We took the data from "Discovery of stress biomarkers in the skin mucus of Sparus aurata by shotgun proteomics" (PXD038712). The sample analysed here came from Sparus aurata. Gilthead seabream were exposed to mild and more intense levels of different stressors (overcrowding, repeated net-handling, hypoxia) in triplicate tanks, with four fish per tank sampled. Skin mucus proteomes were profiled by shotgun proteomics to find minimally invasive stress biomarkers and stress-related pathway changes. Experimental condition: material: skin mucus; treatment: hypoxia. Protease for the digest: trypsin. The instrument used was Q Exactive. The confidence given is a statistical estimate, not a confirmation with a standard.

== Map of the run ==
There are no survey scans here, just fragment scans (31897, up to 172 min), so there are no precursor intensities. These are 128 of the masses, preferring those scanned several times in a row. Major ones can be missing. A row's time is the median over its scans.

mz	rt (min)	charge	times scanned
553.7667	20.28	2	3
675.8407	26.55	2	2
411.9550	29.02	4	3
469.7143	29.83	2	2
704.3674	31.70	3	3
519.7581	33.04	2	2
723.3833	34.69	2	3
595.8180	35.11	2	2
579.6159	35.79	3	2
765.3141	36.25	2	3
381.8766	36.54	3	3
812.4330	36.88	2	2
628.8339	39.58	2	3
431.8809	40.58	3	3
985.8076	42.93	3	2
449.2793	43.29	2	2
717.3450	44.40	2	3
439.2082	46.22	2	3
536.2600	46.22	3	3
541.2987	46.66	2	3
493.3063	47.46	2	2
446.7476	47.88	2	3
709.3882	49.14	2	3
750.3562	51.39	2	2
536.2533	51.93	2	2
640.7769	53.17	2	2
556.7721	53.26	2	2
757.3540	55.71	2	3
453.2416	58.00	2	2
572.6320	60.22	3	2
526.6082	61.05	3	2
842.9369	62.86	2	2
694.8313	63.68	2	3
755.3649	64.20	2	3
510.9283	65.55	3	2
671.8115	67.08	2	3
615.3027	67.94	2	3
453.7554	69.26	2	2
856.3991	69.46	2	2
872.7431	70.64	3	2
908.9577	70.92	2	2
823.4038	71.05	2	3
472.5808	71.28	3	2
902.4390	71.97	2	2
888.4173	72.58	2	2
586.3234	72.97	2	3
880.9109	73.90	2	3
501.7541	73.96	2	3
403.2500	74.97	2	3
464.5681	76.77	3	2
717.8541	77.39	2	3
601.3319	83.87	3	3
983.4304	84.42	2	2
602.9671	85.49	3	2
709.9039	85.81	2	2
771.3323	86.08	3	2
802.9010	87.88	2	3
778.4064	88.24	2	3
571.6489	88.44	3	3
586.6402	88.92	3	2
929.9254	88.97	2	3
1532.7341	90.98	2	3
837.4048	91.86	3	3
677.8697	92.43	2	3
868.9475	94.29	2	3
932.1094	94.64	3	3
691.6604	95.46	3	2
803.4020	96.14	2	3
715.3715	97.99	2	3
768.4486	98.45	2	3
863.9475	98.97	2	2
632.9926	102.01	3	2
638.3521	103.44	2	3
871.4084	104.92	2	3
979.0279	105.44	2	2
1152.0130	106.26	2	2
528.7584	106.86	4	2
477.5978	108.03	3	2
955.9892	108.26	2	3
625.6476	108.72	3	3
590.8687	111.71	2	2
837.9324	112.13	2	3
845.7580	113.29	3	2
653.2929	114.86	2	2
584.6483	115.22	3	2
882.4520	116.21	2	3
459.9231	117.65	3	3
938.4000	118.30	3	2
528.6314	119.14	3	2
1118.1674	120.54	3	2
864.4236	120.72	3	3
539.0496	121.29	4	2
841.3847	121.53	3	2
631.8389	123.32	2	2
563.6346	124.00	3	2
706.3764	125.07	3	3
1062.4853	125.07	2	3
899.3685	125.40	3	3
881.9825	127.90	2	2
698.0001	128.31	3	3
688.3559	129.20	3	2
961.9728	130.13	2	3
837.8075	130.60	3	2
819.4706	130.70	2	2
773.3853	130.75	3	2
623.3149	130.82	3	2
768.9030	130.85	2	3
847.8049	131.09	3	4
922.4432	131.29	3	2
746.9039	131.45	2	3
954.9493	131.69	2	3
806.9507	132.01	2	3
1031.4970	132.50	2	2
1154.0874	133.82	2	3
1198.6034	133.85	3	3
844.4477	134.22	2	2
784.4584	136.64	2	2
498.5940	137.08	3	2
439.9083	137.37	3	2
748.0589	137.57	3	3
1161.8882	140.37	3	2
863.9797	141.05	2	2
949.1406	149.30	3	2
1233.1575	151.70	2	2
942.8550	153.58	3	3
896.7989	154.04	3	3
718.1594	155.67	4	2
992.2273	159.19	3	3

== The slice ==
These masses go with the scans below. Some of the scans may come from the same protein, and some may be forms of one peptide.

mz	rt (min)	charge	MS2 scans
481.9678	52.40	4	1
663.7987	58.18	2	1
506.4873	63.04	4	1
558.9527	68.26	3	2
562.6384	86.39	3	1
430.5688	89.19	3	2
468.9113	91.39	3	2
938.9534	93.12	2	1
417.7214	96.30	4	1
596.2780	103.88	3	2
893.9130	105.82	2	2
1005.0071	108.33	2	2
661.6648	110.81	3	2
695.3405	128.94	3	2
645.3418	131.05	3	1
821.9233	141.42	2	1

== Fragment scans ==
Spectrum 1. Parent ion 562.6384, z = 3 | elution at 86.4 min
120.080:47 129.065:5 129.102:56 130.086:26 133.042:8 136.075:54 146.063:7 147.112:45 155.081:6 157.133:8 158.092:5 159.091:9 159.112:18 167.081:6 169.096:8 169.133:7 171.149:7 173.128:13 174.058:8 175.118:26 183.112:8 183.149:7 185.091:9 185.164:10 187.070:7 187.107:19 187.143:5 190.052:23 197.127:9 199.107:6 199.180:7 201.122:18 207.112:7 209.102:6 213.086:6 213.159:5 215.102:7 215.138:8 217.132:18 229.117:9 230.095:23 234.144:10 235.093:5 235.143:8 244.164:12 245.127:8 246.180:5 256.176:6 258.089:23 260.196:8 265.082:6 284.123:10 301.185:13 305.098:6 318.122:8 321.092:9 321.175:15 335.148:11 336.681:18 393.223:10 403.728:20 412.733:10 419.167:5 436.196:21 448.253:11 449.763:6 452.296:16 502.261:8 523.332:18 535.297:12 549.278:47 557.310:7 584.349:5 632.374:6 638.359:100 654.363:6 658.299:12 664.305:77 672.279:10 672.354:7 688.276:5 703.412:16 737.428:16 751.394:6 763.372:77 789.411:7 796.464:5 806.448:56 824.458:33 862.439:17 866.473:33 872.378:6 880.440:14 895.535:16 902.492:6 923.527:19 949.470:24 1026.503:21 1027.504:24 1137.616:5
Ions assigned: 175.118: y(1) | 335.148: y(2) | 436.196: y(3) | 549.278: y(4) | 664.305: y(5) | 763.372: y(6) | 862.439: y(7) | 949.470: y(8) | 256.176: b(2) | 452.296: b(4) | 523.332: b(5) | 638.359: b(6) | 737.428: b(7) | 824.458: b(8) | 412.733: b(8)^2 | 923.527: b(9) | 1137.616: b(11) | 158.092: y(1)-NH3 | 318.122: y(2)-NH3 | 419.167: y(3)-NH3 | 120.080: b(2)-NH3^2 | 806.448: b(8)-H2O | 403.728: b(8)-H2O^2 | 796.464: a(8) | 895.535: a(9) | 159.112: int(VS-CO) | 169.096: int(VS-H2O) | 169.133: int(VP-CO) | 187.070: int(AD) | 187.107: int(VS) | 187.143: int(LT-CO) | 197.127: int(VP) | 201.122: int(DL-CO) | 215.102: int(DV) | 215.138: int(LT) | 229.117: int(DL) | 133.042: immonium C(cam)
Proposed sequence: RVPVADVSVVDLTC(cam)R, 0.99
Protein: Glyceraldehyde-3-phosphate dehydrogenase (GAPDHS, A0A671WFH9)

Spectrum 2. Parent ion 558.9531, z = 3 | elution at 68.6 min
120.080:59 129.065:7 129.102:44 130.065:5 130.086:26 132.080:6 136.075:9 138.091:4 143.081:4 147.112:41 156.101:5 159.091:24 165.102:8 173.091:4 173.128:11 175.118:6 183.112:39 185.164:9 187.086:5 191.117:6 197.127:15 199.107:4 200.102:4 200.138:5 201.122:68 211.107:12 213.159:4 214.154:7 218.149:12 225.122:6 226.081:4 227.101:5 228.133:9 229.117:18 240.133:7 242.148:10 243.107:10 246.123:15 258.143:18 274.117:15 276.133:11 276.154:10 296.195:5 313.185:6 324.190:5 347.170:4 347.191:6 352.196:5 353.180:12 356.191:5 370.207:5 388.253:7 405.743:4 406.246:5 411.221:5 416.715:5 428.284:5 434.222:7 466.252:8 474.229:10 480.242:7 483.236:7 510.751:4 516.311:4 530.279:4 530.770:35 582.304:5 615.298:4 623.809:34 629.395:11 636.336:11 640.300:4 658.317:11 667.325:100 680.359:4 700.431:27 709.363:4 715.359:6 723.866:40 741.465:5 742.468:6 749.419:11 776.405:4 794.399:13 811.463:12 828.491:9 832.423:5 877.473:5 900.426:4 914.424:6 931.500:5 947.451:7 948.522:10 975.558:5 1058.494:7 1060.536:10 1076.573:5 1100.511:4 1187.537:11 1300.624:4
Ions assigned: 147.112: y(1) | 276.154: y(2) | 347.191: y(3) | 434.222: y(4) | 832.423: y(7) | 416.715: y(7)^2 | 947.451: y(8) | 474.229: y(8)^2 | 1060.536: y(9) | 530.770: y(9)^2 | 623.809: y(10)^2 | 667.325: y(11)^2 | 723.866: y(12)^2 | 229.117: b(2) | 129.102: y(1)-H2O | 130.086: y(1)-NH3 | 258.143: y(2)-H2O | 658.317: y(6)-H2O | 615.298: y(10)-NH3^2 | 715.359: y(12)-NH3^2 | 211.107: b(2)-H2O | 324.190: b(3)-H2O | 411.221: b(4)-H2O | 201.122: a(2) | 185.164: int(VI-CO) | 213.159: int(VI) | 243.107: int(NQ) | 246.123: int(SW-CO) | 274.117: int(SW) | 159.091: immonium W
Proposed sequence: EVISWLDRNQSAEK, 0.99
Protein: a variant or close relative of Heat shock protein 8 (HSPA8, A0A671U983)

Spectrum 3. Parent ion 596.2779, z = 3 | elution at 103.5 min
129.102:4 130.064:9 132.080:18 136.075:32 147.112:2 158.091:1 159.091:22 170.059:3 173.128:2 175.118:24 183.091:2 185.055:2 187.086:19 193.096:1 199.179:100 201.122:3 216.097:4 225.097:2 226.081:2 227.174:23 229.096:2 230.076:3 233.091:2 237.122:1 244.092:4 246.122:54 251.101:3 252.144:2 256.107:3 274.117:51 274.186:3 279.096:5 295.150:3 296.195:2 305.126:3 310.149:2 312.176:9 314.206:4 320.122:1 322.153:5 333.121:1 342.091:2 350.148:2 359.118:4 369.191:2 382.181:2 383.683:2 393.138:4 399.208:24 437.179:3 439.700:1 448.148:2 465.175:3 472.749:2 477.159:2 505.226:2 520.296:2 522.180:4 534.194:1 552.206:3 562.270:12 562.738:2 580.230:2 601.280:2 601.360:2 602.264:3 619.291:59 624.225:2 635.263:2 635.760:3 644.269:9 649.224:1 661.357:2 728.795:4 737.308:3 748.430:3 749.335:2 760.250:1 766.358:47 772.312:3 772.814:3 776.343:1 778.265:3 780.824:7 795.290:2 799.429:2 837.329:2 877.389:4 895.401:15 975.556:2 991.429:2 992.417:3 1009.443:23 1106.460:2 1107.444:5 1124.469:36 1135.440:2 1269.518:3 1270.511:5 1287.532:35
Ions assigned: 175.118: y(1) | 312.176: y(2) | 399.208: y(3) | 562.270: y(4) | 619.291: y(5) | 310.149: y(5)^2 | 766.358: y(6) | 383.683: y(6)^2 | 895.401: y(7) | 1009.443: y(8) | 505.226: y(8)^2 | 1124.469: y(9) | 562.738: y(9)^2 | 1287.532: y(10) | 644.269: y(10)^2 | 737.308: y(11)^2 | 780.824: y(12)^2 | 227.174: b(2) | 314.206: b(3) | 158.091: y(1)-NH3 | 295.150: y(2)-NH3 | 382.181: y(3)-NH3 | 601.280: y(5)-H2O | 602.264: y(5)-NH3 | 749.335: y(6)-NH3 | 877.389: y(7)-H2O | 991.429: y(8)-H2O | 992.417: y(8)-NH3 | 1106.460: y(9)-H2O | 1107.444: y(9)-NH3 | 1269.518: y(10)-H2O | 1270.511: y(10)-NH3 | 635.263: y(10)-H2O^2 | 635.760: y(10)-NH3^2 | 728.795: y(11)-NH3^2 | 772.312: y(12)-NH3^2 | 296.195: b(3)-H2O | 199.179: a(2) | 173.128: int(IS-CO) | 201.122: int(IS) | 216.097: int(NE-CO) | 225.097: int(SH) | 226.081: int(NE-H2O) | 230.076: int(DN) | 233.091: int(YS-H2O) | 244.092: int(NE) | 246.122: int(SW-CO) | 251.101: int(YS) | 256.107: int(SW-H2O) | 274.117: int(SW) | 279.096: int(YD) | 322.153: int(WY-CO) | 350.148: int(WY) | 359.118: int(DNE) | 393.138: int(YDN) | 437.179: int(SWY) | 465.175: int(WYD) | 522.180: int(YDNE) | 552.206: int(SWYD) | 136.075: immonium Y | 159.091: immonium W | 772.814: y(12)-NH3^2 13C
Proposed sequence: LISWYDNEFGYSHR, 0.99
Protein: Glyceraldehyde-3-phosphate dehydrogenase (GAPDHS, A0A671WFH9)

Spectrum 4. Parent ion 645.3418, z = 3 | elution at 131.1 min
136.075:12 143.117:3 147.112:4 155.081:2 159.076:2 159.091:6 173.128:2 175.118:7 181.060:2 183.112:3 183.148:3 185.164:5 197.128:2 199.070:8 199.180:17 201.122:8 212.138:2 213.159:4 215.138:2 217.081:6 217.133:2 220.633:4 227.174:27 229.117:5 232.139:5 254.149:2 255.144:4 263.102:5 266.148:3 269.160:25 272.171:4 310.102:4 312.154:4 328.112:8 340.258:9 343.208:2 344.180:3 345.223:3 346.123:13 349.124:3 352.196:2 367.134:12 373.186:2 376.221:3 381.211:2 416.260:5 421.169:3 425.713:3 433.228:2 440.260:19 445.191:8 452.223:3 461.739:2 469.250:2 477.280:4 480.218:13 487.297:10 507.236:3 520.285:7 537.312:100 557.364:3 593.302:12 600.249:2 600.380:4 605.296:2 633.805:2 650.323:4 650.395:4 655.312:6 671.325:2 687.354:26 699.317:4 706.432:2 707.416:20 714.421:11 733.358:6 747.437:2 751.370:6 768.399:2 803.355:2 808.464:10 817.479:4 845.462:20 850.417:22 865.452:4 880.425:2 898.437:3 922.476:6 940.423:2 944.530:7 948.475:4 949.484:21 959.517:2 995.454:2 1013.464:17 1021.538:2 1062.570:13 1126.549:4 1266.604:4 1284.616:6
Ions assigned: 175.118: y(1) | 272.171: y(2) | 343.208: y(3) | 440.260: y(4) | 220.633: y(4)^2 | 537.312: y(5) | 269.160: y(5)^2 | 650.395: y(6) | 707.416: y(7) | 808.464: y(8) | 367.134: b(3) | 480.218: b(4) | 593.302: b(5) | 650.323: b(6) | 751.370: b(7) | 898.437: b(8) | 1013.464: b(9) | 507.236: b(9)^2 | 1126.549: b(10) | 1284.616: b(12) | 255.144: y(2)-NH3 | 520.285: y(5)-NH3 | 349.124: b(3)-H2O | 733.358: b(7)-H2O | 880.425: b(8)-H2O | 995.454: b(9)-H2O | 605.296: b(11)-H2O^2 | 1266.604: b(12)-H2O | 633.805: b(12)-H2O^2 | 452.223: a(4) | 159.076: int(GT) | 197.128: int(LT-H2O) | 199.180: int(LL-CO) | 201.122: int(DL-CO) | 215.138: int(LT) | 227.174: int(LL) | 229.117: int(DL) | 263.102: int(FD) | 266.148: int(PPA) | 421.169: int(GTFD)
Proposed sequence: DNHLLGTFDLTGIPPAPR, 0.99
Protein: Endoplasmic reticulum chaperone BIP (HSPA5, A0A671V0X6)

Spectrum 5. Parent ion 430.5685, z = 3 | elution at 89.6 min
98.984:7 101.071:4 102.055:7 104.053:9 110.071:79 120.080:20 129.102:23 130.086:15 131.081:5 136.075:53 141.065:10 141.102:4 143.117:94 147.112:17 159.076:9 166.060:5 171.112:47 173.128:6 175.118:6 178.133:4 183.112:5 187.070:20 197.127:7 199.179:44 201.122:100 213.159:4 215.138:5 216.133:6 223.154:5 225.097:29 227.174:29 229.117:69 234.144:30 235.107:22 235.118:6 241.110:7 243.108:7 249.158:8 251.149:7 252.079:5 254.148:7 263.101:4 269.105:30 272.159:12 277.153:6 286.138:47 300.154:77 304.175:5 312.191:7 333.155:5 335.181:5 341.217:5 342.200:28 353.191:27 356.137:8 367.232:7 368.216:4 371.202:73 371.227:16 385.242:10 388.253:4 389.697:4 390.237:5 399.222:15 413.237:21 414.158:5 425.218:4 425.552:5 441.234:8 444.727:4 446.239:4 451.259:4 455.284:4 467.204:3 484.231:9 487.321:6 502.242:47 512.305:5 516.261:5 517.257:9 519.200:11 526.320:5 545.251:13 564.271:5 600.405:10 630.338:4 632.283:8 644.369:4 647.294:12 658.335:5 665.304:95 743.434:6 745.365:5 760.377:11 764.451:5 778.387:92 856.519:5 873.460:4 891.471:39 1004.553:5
Ions assigned: 147.112: y(1) | 234.144: y(2) | 371.202: y(3) | 502.242: y(4) | 665.304: y(5) | 333.155: y(5)^2 | 778.387: y(6) | 389.697: y(6)^2 | 891.471: y(7) | 446.239: y(7)^2 | 1004.553: y(8) | 171.112: b(2) | 286.138: b(3) | 399.222: b(4) | 512.305: b(5) | 129.102: y(1)-H2O | 130.086: y(1)-NH3 | 216.133: y(2)-H2O | 353.191: y(3)-H2O | 484.231: y(4)-H2O | 647.294: y(5)-H2O | 760.377: y(6)-H2O | 873.460: y(7)-H2O | 143.117: a(2) | 371.227: a(4) | 159.076: int(AD-CO) | 187.070: int(AD) | 199.179: int(LL-CO) | 201.122: int(DL-CO) | 225.097: int(HS) | 227.174: int(LL) | 229.117: int(DL) | 241.110: int(MH-CO) | 249.158: int(LY-CO) | 269.105: int(MH) | 277.153: int(LY) | 300.154: int(ADL) | 342.200: int(DLL) | 356.137: int(MHS) | 390.237: int(LLY) | 413.237: int(ADLL) | 455.284: int(DLLL) | 519.200: int(YMHS) | 545.251: int(LYMH) | 104.053: immonium M | 110.071: immonium H | 136.075: immonium Y
Proposed sequence: VADLLLYMHSK, 0.99
Protein: Glyceraldehyde-3-phosphate dehydrogenase (GAPDHS, A0A671WFH9)

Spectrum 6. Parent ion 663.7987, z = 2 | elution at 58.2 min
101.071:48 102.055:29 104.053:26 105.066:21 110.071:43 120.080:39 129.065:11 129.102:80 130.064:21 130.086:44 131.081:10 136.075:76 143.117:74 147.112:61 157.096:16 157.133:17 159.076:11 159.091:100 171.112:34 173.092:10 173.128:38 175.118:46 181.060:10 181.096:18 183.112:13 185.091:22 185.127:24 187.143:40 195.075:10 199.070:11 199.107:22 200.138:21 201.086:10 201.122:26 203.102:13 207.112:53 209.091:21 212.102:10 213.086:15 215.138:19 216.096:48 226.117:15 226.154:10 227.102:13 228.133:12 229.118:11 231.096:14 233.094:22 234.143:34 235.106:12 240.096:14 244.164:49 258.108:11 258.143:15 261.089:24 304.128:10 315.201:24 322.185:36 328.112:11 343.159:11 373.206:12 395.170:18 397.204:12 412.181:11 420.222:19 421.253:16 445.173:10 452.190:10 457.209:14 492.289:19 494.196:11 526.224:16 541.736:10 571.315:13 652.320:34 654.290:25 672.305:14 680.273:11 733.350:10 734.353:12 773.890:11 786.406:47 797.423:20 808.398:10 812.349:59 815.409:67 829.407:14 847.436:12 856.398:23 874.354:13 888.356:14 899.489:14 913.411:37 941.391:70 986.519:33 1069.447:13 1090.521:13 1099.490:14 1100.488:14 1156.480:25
Ions assigned: 175.118: y(1) | 322.185: y(2) | 421.253: y(3) | 492.289: y(4) | 652.320: y(5) | 812.349: y(6) | 941.391: y(7) | 1069.447: y(8) | 1156.480: y(9) | 171.112: b(2) | 258.143: b(3) | 526.224: y(8)-H2O^2 | 143.117: a(2) | 101.071: immonium Q | 102.055: immonium E | 120.080: immonium F
Proposed sequence: GLSQEC(cam)C(cam)AVFR, 0.99
Protein: non-specific serine/threonine protein kinase (ARAF, A0A671UW21)

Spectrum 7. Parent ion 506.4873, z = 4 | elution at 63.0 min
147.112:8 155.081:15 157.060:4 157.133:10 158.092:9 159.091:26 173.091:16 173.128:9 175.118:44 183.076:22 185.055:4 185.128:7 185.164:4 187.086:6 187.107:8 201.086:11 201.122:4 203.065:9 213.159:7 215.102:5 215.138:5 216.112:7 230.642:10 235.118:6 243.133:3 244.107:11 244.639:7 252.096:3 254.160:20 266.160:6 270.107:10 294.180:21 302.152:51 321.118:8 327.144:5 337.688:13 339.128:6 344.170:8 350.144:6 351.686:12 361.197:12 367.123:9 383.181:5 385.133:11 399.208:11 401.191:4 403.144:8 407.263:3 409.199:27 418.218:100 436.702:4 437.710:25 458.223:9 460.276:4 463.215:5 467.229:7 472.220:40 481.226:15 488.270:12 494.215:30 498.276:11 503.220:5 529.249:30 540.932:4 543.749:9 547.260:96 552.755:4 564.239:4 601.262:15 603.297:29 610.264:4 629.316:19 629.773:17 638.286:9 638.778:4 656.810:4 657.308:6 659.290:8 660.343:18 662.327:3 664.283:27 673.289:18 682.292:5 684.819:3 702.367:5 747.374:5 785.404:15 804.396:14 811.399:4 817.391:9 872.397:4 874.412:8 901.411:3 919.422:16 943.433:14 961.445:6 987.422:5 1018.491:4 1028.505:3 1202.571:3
Ions assigned: 175.118: y(1) | 361.197: y(2) | 418.218: y(3) | 547.260: y(4) | 660.343: y(5) | 747.374: y(6) | 804.396: y(7) | 919.422: y(8) | 1018.491: y(9) | 540.932: y(14)^3 | 201.086: b(2) | 403.144: b(4) | 503.220: b(9)^2 | 552.755: b(10)^2 | 610.264: b(11)^2 | 638.778: b(12)^2 | 682.292: b(13)^2 | 158.092: y(1)-NH3 | 344.170: y(2)-NH3 | 401.191: y(3)-NH3 | 529.249: y(4)-H2O | 901.411: y(8)-H2O | 183.076: b(2)-H2O | 270.107: b(3)-H2O | 385.133: b(4)-H2O | 638.286: b(6)-H2O | 872.397: b(8)-H2O | 436.702: b(8)-H2O^2 | 987.422: b(9)-H2O | 494.215: b(9)-H2O^2 | 543.749: b(10)-H2O^2 | 601.262: b(11)-H2O^2 | 629.773: b(12)-H2O^2 | 673.289: b(13)-H2O^2 | 173.091: a(2) | 173.128: int(SL-CO) | 185.055: int(SD-H2O) | 187.107: int(DV-CO) | 201.122: int(SL) | 203.065: int(SD) | 215.102: int(DV) | 215.138: int(LE-CO) | 216.112: int(GW-CO) | 235.118: int(PH) | 243.133: int(LE) | 244.107: int(GW) | 254.160: int(PR) | 350.144: int(PHD) | 488.270: int(PRPH) | 564.239: int(PHDVD) | 603.297: int(PRPHD) | 702.367: int(PRPHDV) | 159.091: immonium W
Proposed sequence: EASDPRPHDVDGSLEGWR, 0.99
Protein: F-actin-capping protein subunit alpha (CAPZA2, A0A671V8Q1)
Probable co-eluting peptide: LAQSSGWGVMVSHR/3 at m/z 505.59, with 185.128: b(2) | 399.208: y(3) | 498.276: y(4) | 629.316: y(5) | 785.404: y(7) | 1028.505: y(9) | 1202.571: y(11)

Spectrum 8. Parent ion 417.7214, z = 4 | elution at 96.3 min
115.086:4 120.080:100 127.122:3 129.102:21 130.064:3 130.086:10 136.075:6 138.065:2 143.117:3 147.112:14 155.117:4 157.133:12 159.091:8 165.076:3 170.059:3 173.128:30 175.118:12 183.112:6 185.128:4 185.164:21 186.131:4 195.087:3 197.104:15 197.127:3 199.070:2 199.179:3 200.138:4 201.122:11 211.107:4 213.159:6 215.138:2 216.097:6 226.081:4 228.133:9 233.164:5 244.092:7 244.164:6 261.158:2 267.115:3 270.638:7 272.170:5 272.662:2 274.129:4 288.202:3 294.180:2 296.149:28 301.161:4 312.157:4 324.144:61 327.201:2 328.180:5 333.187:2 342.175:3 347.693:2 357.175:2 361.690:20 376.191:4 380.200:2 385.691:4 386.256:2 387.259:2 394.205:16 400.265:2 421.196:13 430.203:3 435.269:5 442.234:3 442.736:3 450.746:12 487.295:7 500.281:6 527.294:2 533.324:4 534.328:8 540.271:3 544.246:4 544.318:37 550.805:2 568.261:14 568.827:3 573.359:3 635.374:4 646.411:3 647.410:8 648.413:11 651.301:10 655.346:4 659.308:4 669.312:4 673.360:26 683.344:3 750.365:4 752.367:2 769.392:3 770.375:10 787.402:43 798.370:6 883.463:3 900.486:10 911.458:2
Ions assigned: 147.112: y(1) | 244.164: y(2) | 400.265: y(3) | 487.295: y(4) | 544.318: y(5) | 272.662: y(5)^2 | 673.360: y(6) | 787.402: y(7) | 394.205: y(7)^2 | 900.486: y(8) | 450.746: y(8)^2 | 500.281: y(9)^2 | 550.805: y(10)^2 | 324.144: b(2) | 421.196: b(3) | 568.261: b(4) | 669.312: b(5) | 129.102: y(1)-H2O | 130.086: y(1)-NH3 | 527.294: y(5)-NH3 | 655.346: y(6)-H2O | 328.180: y(6)-H2O^2 | 769.392: y(7)-H2O | 770.375: y(7)-NH3 | 385.691: y(7)-NH3^2 | 883.463: y(8)-NH3 | 442.234: y(8)-NH3^2 | 651.301: b(5)-H2O | 750.365: b(6)-H2O | 296.149: a(2) | 540.271: a(4) | 173.128: int(TV-CO) | 183.112: int(TV-H2O) | 185.164: int(VI-CO) | 200.138: int(IN-CO) | 201.122: int(TV) | 213.159: int(VI) | 216.097: int(NE-CO) | 226.081: int(NE-H2O) | 228.133: int(IN) | 244.092: int(NE) | 301.161: int(GSR) | 327.201: int(VIN) | 357.175: int(INE) | 430.203: int(EGSR) | 120.080: immonium F | 159.091: immonium W
Proposed sequence: HWPFTVINEGSRPK, 0.99
Protein: a variant or close relative of Heat shock protein 8 (HSPA8, A0A671U983)

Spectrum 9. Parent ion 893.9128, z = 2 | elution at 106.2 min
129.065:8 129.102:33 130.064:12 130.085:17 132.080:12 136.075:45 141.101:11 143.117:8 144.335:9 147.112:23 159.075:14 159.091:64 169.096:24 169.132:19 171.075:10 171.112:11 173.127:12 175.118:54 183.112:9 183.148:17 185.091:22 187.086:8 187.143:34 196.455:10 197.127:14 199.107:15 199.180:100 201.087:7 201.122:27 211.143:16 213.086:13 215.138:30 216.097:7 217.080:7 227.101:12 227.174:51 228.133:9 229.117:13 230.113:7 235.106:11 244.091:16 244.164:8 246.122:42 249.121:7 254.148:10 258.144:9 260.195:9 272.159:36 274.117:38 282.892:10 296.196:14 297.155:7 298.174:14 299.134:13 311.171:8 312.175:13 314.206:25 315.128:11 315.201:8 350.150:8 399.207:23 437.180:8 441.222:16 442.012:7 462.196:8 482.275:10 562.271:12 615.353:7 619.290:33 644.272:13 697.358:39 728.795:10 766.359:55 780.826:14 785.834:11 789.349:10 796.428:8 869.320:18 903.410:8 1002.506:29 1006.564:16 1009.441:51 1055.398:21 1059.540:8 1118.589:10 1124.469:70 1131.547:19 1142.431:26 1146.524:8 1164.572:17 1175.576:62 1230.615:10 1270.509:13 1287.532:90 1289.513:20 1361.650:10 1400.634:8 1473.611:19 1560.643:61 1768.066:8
The same neutral mass as scan 3, in a different charge state, but 3 min later. The peaks in common include scan 3's y(4), y(5), y(6), y(8), y(9), y(10), y(10)^2 and y(12)^2.
Ions assigned: 175.118: y(1) | 312.175: y(2) | 399.207: y(3) | 562.271: y(4) | 619.290: y(5) | 766.359: y(6) | 1009.441: y(8) | 1124.469: y(9) | 1287.532: y(10) | 644.272: y(10)^2 | 1473.611: y(11) | 1560.643: y(12) | 780.826: y(12)^2 | 227.174: b(2) | 314.206: b(3) | 1270.509: y(10)-NH3 | 728.795: y(11)-NH3^2 | 296.196: b(3)-H2O | 482.275: b(4)-H2O | 199.180: a(2) | 173.127: int(IS-CO) | 183.112: int(IS-H2O) | 201.122: int(IS) | 216.097: int(NE-CO) | 244.091: int(NE) | 246.122: int(SW-CO) | 274.117: int(SW) | 350.150: int(WY) | 437.180: int(SWY) | 136.075: immonium Y | 159.091: immonium W
Proposed sequence: LISWYDNEFGYSHR, 0.99
Protein: Glyceraldehyde-3-phosphate dehydrogenase (GAPDHS, A0A671WFH9)

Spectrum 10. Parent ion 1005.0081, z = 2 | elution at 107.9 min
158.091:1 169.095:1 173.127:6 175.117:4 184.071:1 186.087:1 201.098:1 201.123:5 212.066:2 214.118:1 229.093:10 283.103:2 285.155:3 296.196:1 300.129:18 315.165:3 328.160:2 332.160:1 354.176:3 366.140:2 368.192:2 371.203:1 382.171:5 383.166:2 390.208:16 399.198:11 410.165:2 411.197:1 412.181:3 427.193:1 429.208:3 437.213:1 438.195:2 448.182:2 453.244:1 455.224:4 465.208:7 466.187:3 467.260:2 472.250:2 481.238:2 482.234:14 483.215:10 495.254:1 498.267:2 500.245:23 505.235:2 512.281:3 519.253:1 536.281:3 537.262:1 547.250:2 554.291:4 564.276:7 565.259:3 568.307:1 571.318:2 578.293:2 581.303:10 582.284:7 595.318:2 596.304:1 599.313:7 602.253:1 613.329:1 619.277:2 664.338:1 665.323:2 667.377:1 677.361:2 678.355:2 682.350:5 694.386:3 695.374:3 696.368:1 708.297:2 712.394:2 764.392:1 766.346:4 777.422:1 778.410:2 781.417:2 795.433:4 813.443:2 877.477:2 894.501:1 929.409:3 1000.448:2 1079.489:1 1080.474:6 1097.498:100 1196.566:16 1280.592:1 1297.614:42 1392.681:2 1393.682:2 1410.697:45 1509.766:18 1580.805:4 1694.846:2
Ions assigned: 175.117: y(1) | 390.208: y(3) | 505.235: y(4) | 619.277: y(5) | 766.346: y(6) | 929.409: y(7) | 1000.448: y(8) | 1097.498: y(9) | 1196.566: y(10) | 1297.614: y(11) | 1410.697: y(12) | 1509.766: y(13) | 1580.805: y(14) | 1694.846: y(15) | 201.123: b(2) | 315.165: b(3) | 429.208: b(4) | 500.245: b(5) | 599.313: b(6) | 712.394: b(7) | 813.443: b(8) | 158.091: y(1)-NH3 | 602.253: y(5)-NH3 | 1079.489: y(9)-H2O | 1080.474: y(9)-NH3 | 1280.592: y(11)-NH3 | 1392.681: y(12)-H2O | 1393.682: y(12)-NH3 | 411.197: b(4)-H2O | 412.181: b(4)-NH3 | 482.234: b(5)-H2O | 483.215: b(5)-NH3 | 581.303: b(6)-H2O | 582.284: b(6)-NH3 | 694.386: b(7)-H2O | 695.374: b(7)-NH3 | 795.433: b(8)-H2O | 894.501: b(9)-H2O | 173.127: a(2) | 472.250: a(5) | 571.318: a(6) | 169.095: int(PA) | 186.087: int(NA) | 201.098: int(NN-CO) | 214.118: int(VN) | 229.093: int(NN) | 285.155: int(NAV) | 300.129: int(NNA) | 328.160: int(VNN) | 332.160: int(PAY) | 399.198: int(VNNA) | 708.297: int(PAYFND)
Proposed sequence: TVNNAVITVPAYFNDSQR, 0.99
Protein: Heat shock protein 8 (HSPA8, A0A671U983)

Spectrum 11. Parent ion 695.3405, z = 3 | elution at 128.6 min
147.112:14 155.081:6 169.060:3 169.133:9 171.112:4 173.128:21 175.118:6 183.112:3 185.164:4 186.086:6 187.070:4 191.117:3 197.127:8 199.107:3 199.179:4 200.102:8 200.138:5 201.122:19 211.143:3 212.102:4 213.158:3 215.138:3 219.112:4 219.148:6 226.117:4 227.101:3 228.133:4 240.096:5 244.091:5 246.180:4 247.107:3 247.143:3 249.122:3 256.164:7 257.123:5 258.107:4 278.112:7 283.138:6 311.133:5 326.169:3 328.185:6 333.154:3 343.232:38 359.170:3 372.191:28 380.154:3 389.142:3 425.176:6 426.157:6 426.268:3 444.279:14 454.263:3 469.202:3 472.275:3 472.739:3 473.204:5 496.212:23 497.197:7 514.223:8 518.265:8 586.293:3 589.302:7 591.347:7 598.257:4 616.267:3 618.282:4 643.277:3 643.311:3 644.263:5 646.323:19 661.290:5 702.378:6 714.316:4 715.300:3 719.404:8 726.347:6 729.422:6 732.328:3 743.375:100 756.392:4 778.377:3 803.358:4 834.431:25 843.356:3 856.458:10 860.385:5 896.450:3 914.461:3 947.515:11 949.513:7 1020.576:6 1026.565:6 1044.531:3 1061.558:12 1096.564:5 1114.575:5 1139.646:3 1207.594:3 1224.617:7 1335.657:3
Ions assigned: 147.112: y(1) | 246.180: y(2) | 343.232: y(3) | 444.279: y(4) | 591.347: y(5) | 719.404: y(6) | 834.431: y(7) | 947.515: y(8) | 1061.558: y(9) | 1224.617: y(10) | 187.070: b(2) | 258.107: b(3) | 514.223: b(6) | 661.290: b(7) | 732.328: b(8) | 860.385: b(9) | 426.268: y(4)-H2O | 702.378: y(6)-NH3 | 1044.531: y(9)-NH3 | 1207.594: y(10)-NH3 | 1335.657: y(11)-NH3 | 169.060: b(2)-H2O | 240.096: b(3)-H2O | 311.133: b(4)-H2O | 425.176: b(5)-H2O | 426.157: b(5)-NH3 | 496.212: b(6)-H2O | 497.197: b(6)-NH3 | 643.277: b(7)-H2O | 644.263: b(7)-NH3 | 714.316: b(8)-H2O | 715.300: b(8)-NH3 | 843.356: b(9)-NH3 | 200.102: int(GAA) | 257.123: int(AAN) | 333.154: int(NAF)
Proposed sequence: EGAANAFAQYNLDQFTPVK, 0.99
Protein: F-actin-capping protein subunit alpha (CAPZA2, A0A671V8Q1)

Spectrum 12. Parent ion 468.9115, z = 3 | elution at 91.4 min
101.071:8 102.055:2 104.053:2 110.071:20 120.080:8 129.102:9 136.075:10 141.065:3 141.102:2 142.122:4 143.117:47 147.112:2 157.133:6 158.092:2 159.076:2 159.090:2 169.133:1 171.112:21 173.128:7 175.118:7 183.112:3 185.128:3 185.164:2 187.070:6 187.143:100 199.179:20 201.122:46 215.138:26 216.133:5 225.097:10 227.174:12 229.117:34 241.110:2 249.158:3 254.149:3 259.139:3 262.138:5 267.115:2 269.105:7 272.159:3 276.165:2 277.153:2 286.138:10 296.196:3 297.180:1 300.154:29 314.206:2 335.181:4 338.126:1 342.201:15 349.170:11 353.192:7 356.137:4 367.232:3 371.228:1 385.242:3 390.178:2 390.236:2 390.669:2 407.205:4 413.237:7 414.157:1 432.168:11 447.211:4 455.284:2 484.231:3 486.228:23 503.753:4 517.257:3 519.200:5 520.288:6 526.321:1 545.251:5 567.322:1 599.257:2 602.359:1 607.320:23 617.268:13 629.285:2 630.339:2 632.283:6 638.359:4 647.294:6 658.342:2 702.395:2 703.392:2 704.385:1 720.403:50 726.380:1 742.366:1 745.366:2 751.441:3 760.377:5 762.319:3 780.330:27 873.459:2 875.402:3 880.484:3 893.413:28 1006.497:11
Relative to scan 5, the neutral mass is about 115.03 Da heavier. Shared peaks include scan 5's b(2) and b(3). Shifted by that mass: scan 5's y(1) to 262.138 (y(2) here), y(2) to 349.170 (y(3) here), y(3) to 486.228 (y(4) here), y(4) to 617.268 (y(5) here), y(5) to 780.330 (y(6) here).
Ions assigned: 262.138: y(2) | 349.170: y(3) | 486.228: y(4) | 617.268: y(5) | 780.330: y(6) | 390.669: y(6)^2 | 893.413: y(7) | 447.211: y(7)^2 | 1006.497: y(8) | 503.753: y(8)^2 | 171.112: b(2) | 286.138: b(3) | 599.257: y(5)-H2O | 762.319: y(6)-H2O | 875.402: y(7)-H2O | 143.117: a(2) | 300.154: int(ADL) | 335.181: int(HSK-H2O) | 338.126: int(MHS-H2O) | 342.201: int(DLL) | 353.192: int(HSK) | 356.137: int(MHS) | 390.236: int(LLY) | 413.237: int(ADLL) | 432.168: int(YMH) | 455.284: int(DLLL) | 484.231: int(MHSK) | 519.200: int(YMHS) | 545.251: int(LYMH) | 104.053: immonium M | 110.071: immonium H | 136.075: immonium Y
Proposed sequence: VADLLLYMHSKD, 0.99
Protein: Glyceraldehyde-3-phosphate dehydrogenase (GAPDHS, A0A671WFH9)

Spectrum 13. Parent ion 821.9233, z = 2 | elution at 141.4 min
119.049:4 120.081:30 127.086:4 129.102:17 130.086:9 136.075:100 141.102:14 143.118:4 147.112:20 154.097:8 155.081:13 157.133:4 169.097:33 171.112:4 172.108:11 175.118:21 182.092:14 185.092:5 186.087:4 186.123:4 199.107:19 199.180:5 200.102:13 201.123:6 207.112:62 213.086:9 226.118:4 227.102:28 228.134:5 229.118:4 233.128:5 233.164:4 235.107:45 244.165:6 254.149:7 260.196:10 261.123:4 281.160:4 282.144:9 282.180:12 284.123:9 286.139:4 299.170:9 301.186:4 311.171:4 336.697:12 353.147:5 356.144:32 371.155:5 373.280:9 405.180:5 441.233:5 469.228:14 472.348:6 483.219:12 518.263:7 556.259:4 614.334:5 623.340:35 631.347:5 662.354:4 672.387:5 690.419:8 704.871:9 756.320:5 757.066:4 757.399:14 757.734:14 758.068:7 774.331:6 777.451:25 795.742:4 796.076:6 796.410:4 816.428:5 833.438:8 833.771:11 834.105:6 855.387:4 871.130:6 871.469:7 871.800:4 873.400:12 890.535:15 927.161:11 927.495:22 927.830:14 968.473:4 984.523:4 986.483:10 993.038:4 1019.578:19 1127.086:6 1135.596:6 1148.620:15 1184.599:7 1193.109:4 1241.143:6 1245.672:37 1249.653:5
Ions assigned: 147.112: y(1) | 260.196: y(2) | 373.280: y(3) | 472.348: y(4) | 690.419: y(6) | 777.451: y(7) | 890.535: y(8) | 1019.578: y(9) | 1148.620: y(10) | 1245.672: y(11) | 623.340: y(11)^2 | 704.871: y(12)^2 | 235.107: b(2) | 129.102: y(1)-H2O | 130.086: y(1)-NH3 | 614.334: y(11)-H2O^2 | 207.112: a(2) | 199.107: int(PE-CO) | 201.123: int(IS) | 227.102: int(PE) | 233.128: int(YP-CO) | 261.123: int(YP) | 356.144: int(PEE) | 405.180: int(SSMV) | 469.228: int(PEEI) | 556.259: int(PEEIS) | 120.081: immonium F | 136.075: immonium Y
Proposed sequence: SFYPEEISSMVLIK, 0.99
Protein: a variant or close relative of Heat shock protein 8 (HSPA8, A0A671U983)

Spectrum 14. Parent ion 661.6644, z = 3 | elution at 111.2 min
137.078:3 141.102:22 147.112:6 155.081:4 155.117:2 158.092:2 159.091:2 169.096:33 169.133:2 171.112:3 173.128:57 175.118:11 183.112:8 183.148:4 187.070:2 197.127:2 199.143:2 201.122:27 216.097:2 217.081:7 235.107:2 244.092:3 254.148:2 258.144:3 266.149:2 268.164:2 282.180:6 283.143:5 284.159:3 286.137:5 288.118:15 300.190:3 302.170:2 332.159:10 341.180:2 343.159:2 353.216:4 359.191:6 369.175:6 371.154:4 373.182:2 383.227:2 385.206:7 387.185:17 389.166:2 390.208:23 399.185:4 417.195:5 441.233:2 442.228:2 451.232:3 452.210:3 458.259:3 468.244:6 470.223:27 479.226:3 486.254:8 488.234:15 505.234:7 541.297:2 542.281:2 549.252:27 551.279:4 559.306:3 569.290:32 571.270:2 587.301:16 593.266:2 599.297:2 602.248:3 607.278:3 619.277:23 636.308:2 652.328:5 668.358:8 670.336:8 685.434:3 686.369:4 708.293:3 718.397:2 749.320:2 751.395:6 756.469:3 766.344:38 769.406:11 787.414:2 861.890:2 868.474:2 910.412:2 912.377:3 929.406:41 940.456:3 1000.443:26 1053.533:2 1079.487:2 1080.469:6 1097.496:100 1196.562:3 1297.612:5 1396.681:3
Ions assigned: 175.118: y(1) | 390.208: y(3) | 505.234: y(4) | 619.277: y(5) | 766.344: y(6) | 929.406: y(7) | 1000.443: y(8) | 1097.496: y(9) | 549.252: y(9)^2 | 1196.562: y(10) | 1297.612: y(11) | 1396.681: y(12) | 201.122: b(2) | 302.170: b(3) | 417.195: b(4) | 488.234: b(5) | 587.301: b(6) | 686.369: b(7) | 787.414: b(8) | 158.092: y(1)-NH3 | 373.182: y(3)-NH3 | 602.248: y(5)-NH3 | 749.320: y(6)-NH3 | 912.377: y(7)-NH3 | 1079.487: y(9)-H2O | 1080.469: y(9)-NH3 | 183.112: b(2)-H2O | 284.159: b(3)-H2O | 399.185: b(4)-H2O | 470.223: b(5)-H2O | 569.290: b(6)-H2O | 668.358: b(7)-H2O | 769.406: b(8)-H2O | 868.474: b(9)-H2O | 173.128: a(2) | 559.306: a(6) | 141.102: int(PA-CO) | 169.096: int(PA) | 169.133: int(VP-CO) | 171.112: int(AV) | 187.070: int(DA) | 197.127: int(VP) | 199.143: int(VV) | 216.097: int(SQ) | 217.081: int(TD) | 235.107: int(AY) | 268.164: int(VPA) | 282.180: int(VVT-H2O) | 286.137: int(DAV) | 288.118: int(TDA) | 300.190: int(VVT) | 332.159: int(PAY) | 385.206: int(DAVV) | 387.185: int(VTDA) | 479.226: int(PAYF) | 593.266: int(PAYFN) | 708.293: int(PAYFND)
Proposed sequence: TVTDAVVTVPAYFNDSQR, 0.99
Protein: a variant or close relative of Heat shock protein 8 (HSPA8, A0A671U983)

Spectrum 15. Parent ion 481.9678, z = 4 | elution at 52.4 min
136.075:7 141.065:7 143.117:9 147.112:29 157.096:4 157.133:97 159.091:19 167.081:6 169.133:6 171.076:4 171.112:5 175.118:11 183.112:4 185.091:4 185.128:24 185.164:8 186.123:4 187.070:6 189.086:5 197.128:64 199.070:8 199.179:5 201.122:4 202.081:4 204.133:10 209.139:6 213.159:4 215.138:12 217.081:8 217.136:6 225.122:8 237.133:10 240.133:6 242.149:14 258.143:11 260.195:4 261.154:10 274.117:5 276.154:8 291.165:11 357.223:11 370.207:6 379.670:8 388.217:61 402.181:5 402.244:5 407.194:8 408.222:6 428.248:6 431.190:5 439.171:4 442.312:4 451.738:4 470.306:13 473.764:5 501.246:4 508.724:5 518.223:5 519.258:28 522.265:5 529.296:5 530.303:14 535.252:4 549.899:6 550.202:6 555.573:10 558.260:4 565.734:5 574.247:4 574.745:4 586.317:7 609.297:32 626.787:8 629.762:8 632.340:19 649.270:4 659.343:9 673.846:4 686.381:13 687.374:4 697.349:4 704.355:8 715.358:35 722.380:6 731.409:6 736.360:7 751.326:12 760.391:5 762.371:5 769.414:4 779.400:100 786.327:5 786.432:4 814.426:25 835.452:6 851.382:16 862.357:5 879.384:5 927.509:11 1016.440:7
Ions assigned: 147.112: y(1) | 276.154: y(2) | 407.194: y(3) | 535.252: y(4) | 751.326: y(6) | 879.384: y(7) | 1016.440: y(8) | 508.724: y(8)^2 | 558.260: y(9)^2 | 626.787: y(10)^2 | 258.143: y(2)-H2O | 518.223: y(4)-NH3 | 862.357: y(7)-NH3 | 431.190: y(7)-H2O^2 | 225.122: b(2)-H2O | 215.138: a(2) | 159.091: immonium W
Proposed sequence: ELEDWHVHQSEQMEK, 0.90
Protein: Clathrin light chain (CLTB, A0A671URV8)
Probable co-eluting peptide: KGEITGEVLMPSGK/3 at m/z 482.59, with 186.123: b(2) | 204.133: y(2) | 291.165: y(3) | 388.217: y(4) | 428.248: b(4) | 519.258: y(5) | 529.296: b(5) | 586.317: b(6) | 632.340: y(6) | 715.358: b(7) | 731.409: y(7) | 814.426: b(8) | 927.509: b(9)

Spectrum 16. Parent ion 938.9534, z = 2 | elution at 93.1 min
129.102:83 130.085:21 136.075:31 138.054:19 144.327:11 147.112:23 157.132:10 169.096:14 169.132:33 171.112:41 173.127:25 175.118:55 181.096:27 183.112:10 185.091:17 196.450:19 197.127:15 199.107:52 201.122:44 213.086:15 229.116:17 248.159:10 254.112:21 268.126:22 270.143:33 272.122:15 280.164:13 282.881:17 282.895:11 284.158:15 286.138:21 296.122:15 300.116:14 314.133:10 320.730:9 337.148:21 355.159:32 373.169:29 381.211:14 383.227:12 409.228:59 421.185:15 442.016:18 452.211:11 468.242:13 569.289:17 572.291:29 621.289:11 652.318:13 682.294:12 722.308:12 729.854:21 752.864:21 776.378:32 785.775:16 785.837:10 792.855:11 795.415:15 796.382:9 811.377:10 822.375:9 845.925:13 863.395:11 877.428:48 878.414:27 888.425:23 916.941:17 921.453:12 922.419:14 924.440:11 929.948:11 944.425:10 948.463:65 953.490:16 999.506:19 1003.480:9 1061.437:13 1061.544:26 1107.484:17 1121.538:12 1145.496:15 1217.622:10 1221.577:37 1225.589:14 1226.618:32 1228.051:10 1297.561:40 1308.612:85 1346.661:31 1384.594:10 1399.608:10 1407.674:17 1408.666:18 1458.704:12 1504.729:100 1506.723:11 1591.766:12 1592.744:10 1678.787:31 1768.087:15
Ions assigned: 175.118: y(1) | 409.228: y(3) | 572.291: y(4) | 776.378: y(6) | 877.428: y(7) | 948.463: y(8) | 1061.544: y(9) | 1221.577: y(10) | 1308.612: y(11) | 1407.674: y(12) | 1504.729: y(13) | 752.864: y(13)^2 | 1591.766: y(14) | 796.382: y(14)^2 | 1678.787: y(15) | 888.425: y(16)^2 | 199.107: b(2) | 286.138: b(3) | 373.169: b(4) | 569.289: b(6) | 181.096: b(2)-H2O | 268.126: b(3)-H2O | 355.159: b(4)-H2O | 452.211: b(5)-H2O | 171.112: a(2) | 929.948: p-H2O^2 | 169.132: int(PV-CO) | 185.091: int(PS) | 197.127: int(PV) | 254.112: int(PSS-H2O) | 272.122: int(PSS) | 284.158: int(SPV) | 468.242: int(PSSPV) | 136.075: immonium Y | 1408.666: y(12) 13C
Proposed sequence: TPSSPVSC(cam)LATGFYPHR, 0.99
Protein: H-2 class I histocompatibility antigen, Q9 alpha chain-like (LOC115579423, A0A671XE86)

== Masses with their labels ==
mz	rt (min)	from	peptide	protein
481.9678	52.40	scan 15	ELEDWHVHQSEQMEK	CLTB
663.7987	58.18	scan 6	GLSQEC(cam)C(cam)AVFR	ARAF
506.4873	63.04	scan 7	EASDPRPHDVDGSLEGWR	CAPZA2
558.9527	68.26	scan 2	EVISWLDRNQSAEK	a variant or close relative of HSPA8
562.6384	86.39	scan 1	RVPVADVSVVDLTC(cam)R	GAPDHS
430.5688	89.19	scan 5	VADLLLYMHSK	GAPDHS
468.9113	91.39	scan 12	VADLLLYMHSKD	GAPDHS
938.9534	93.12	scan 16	TPSSPVSC(cam)LATGFYPHR	H-2 class I histocompatibility antigen, Q9 alpha chain-like (A0A671XE86)
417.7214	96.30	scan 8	HWPFTVINEGSRPK	a variant or close relative of HSPA8
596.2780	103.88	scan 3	LISWYDNEFGYSHR	GAPDHS
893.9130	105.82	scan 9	LISWYDNEFGYSHR	GAPDHS
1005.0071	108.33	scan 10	TVNNAVITVPAYFNDSQR	HSPA8
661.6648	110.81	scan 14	TVTDAVVTVPAYFNDSQR	a variant or close relative of HSPA8
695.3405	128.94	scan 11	EGAANAFAQYNLDQFTPVK	CAPZA2
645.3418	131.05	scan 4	DNHLLGTFDLTGIPPAPR	HSPA5
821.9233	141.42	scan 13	SFYPEEISSMVLIK	a variant or close relative of HSPA8

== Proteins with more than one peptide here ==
- Scans 1, 3, 5, 9 and 12: 4 peptides of Glyceraldehyde-3-phosphate dehydrogenase (GAPDHS, A0A671WFH9). These scans cover residues 234-248 and 310-335 of its 335 residues.
- Scans 2, 8, 10, 13 and 14: 5 peptides of Heat shock protein 8 (HSPA8, A0A671U983) or of its close relatives.
- Scans 7 and 11: 2 peptides of F-actin-capping protein subunit alpha (CAPZA2, A0A671V8Q1). These scans cover residues 64-82 and 120-137 of its 302 residues.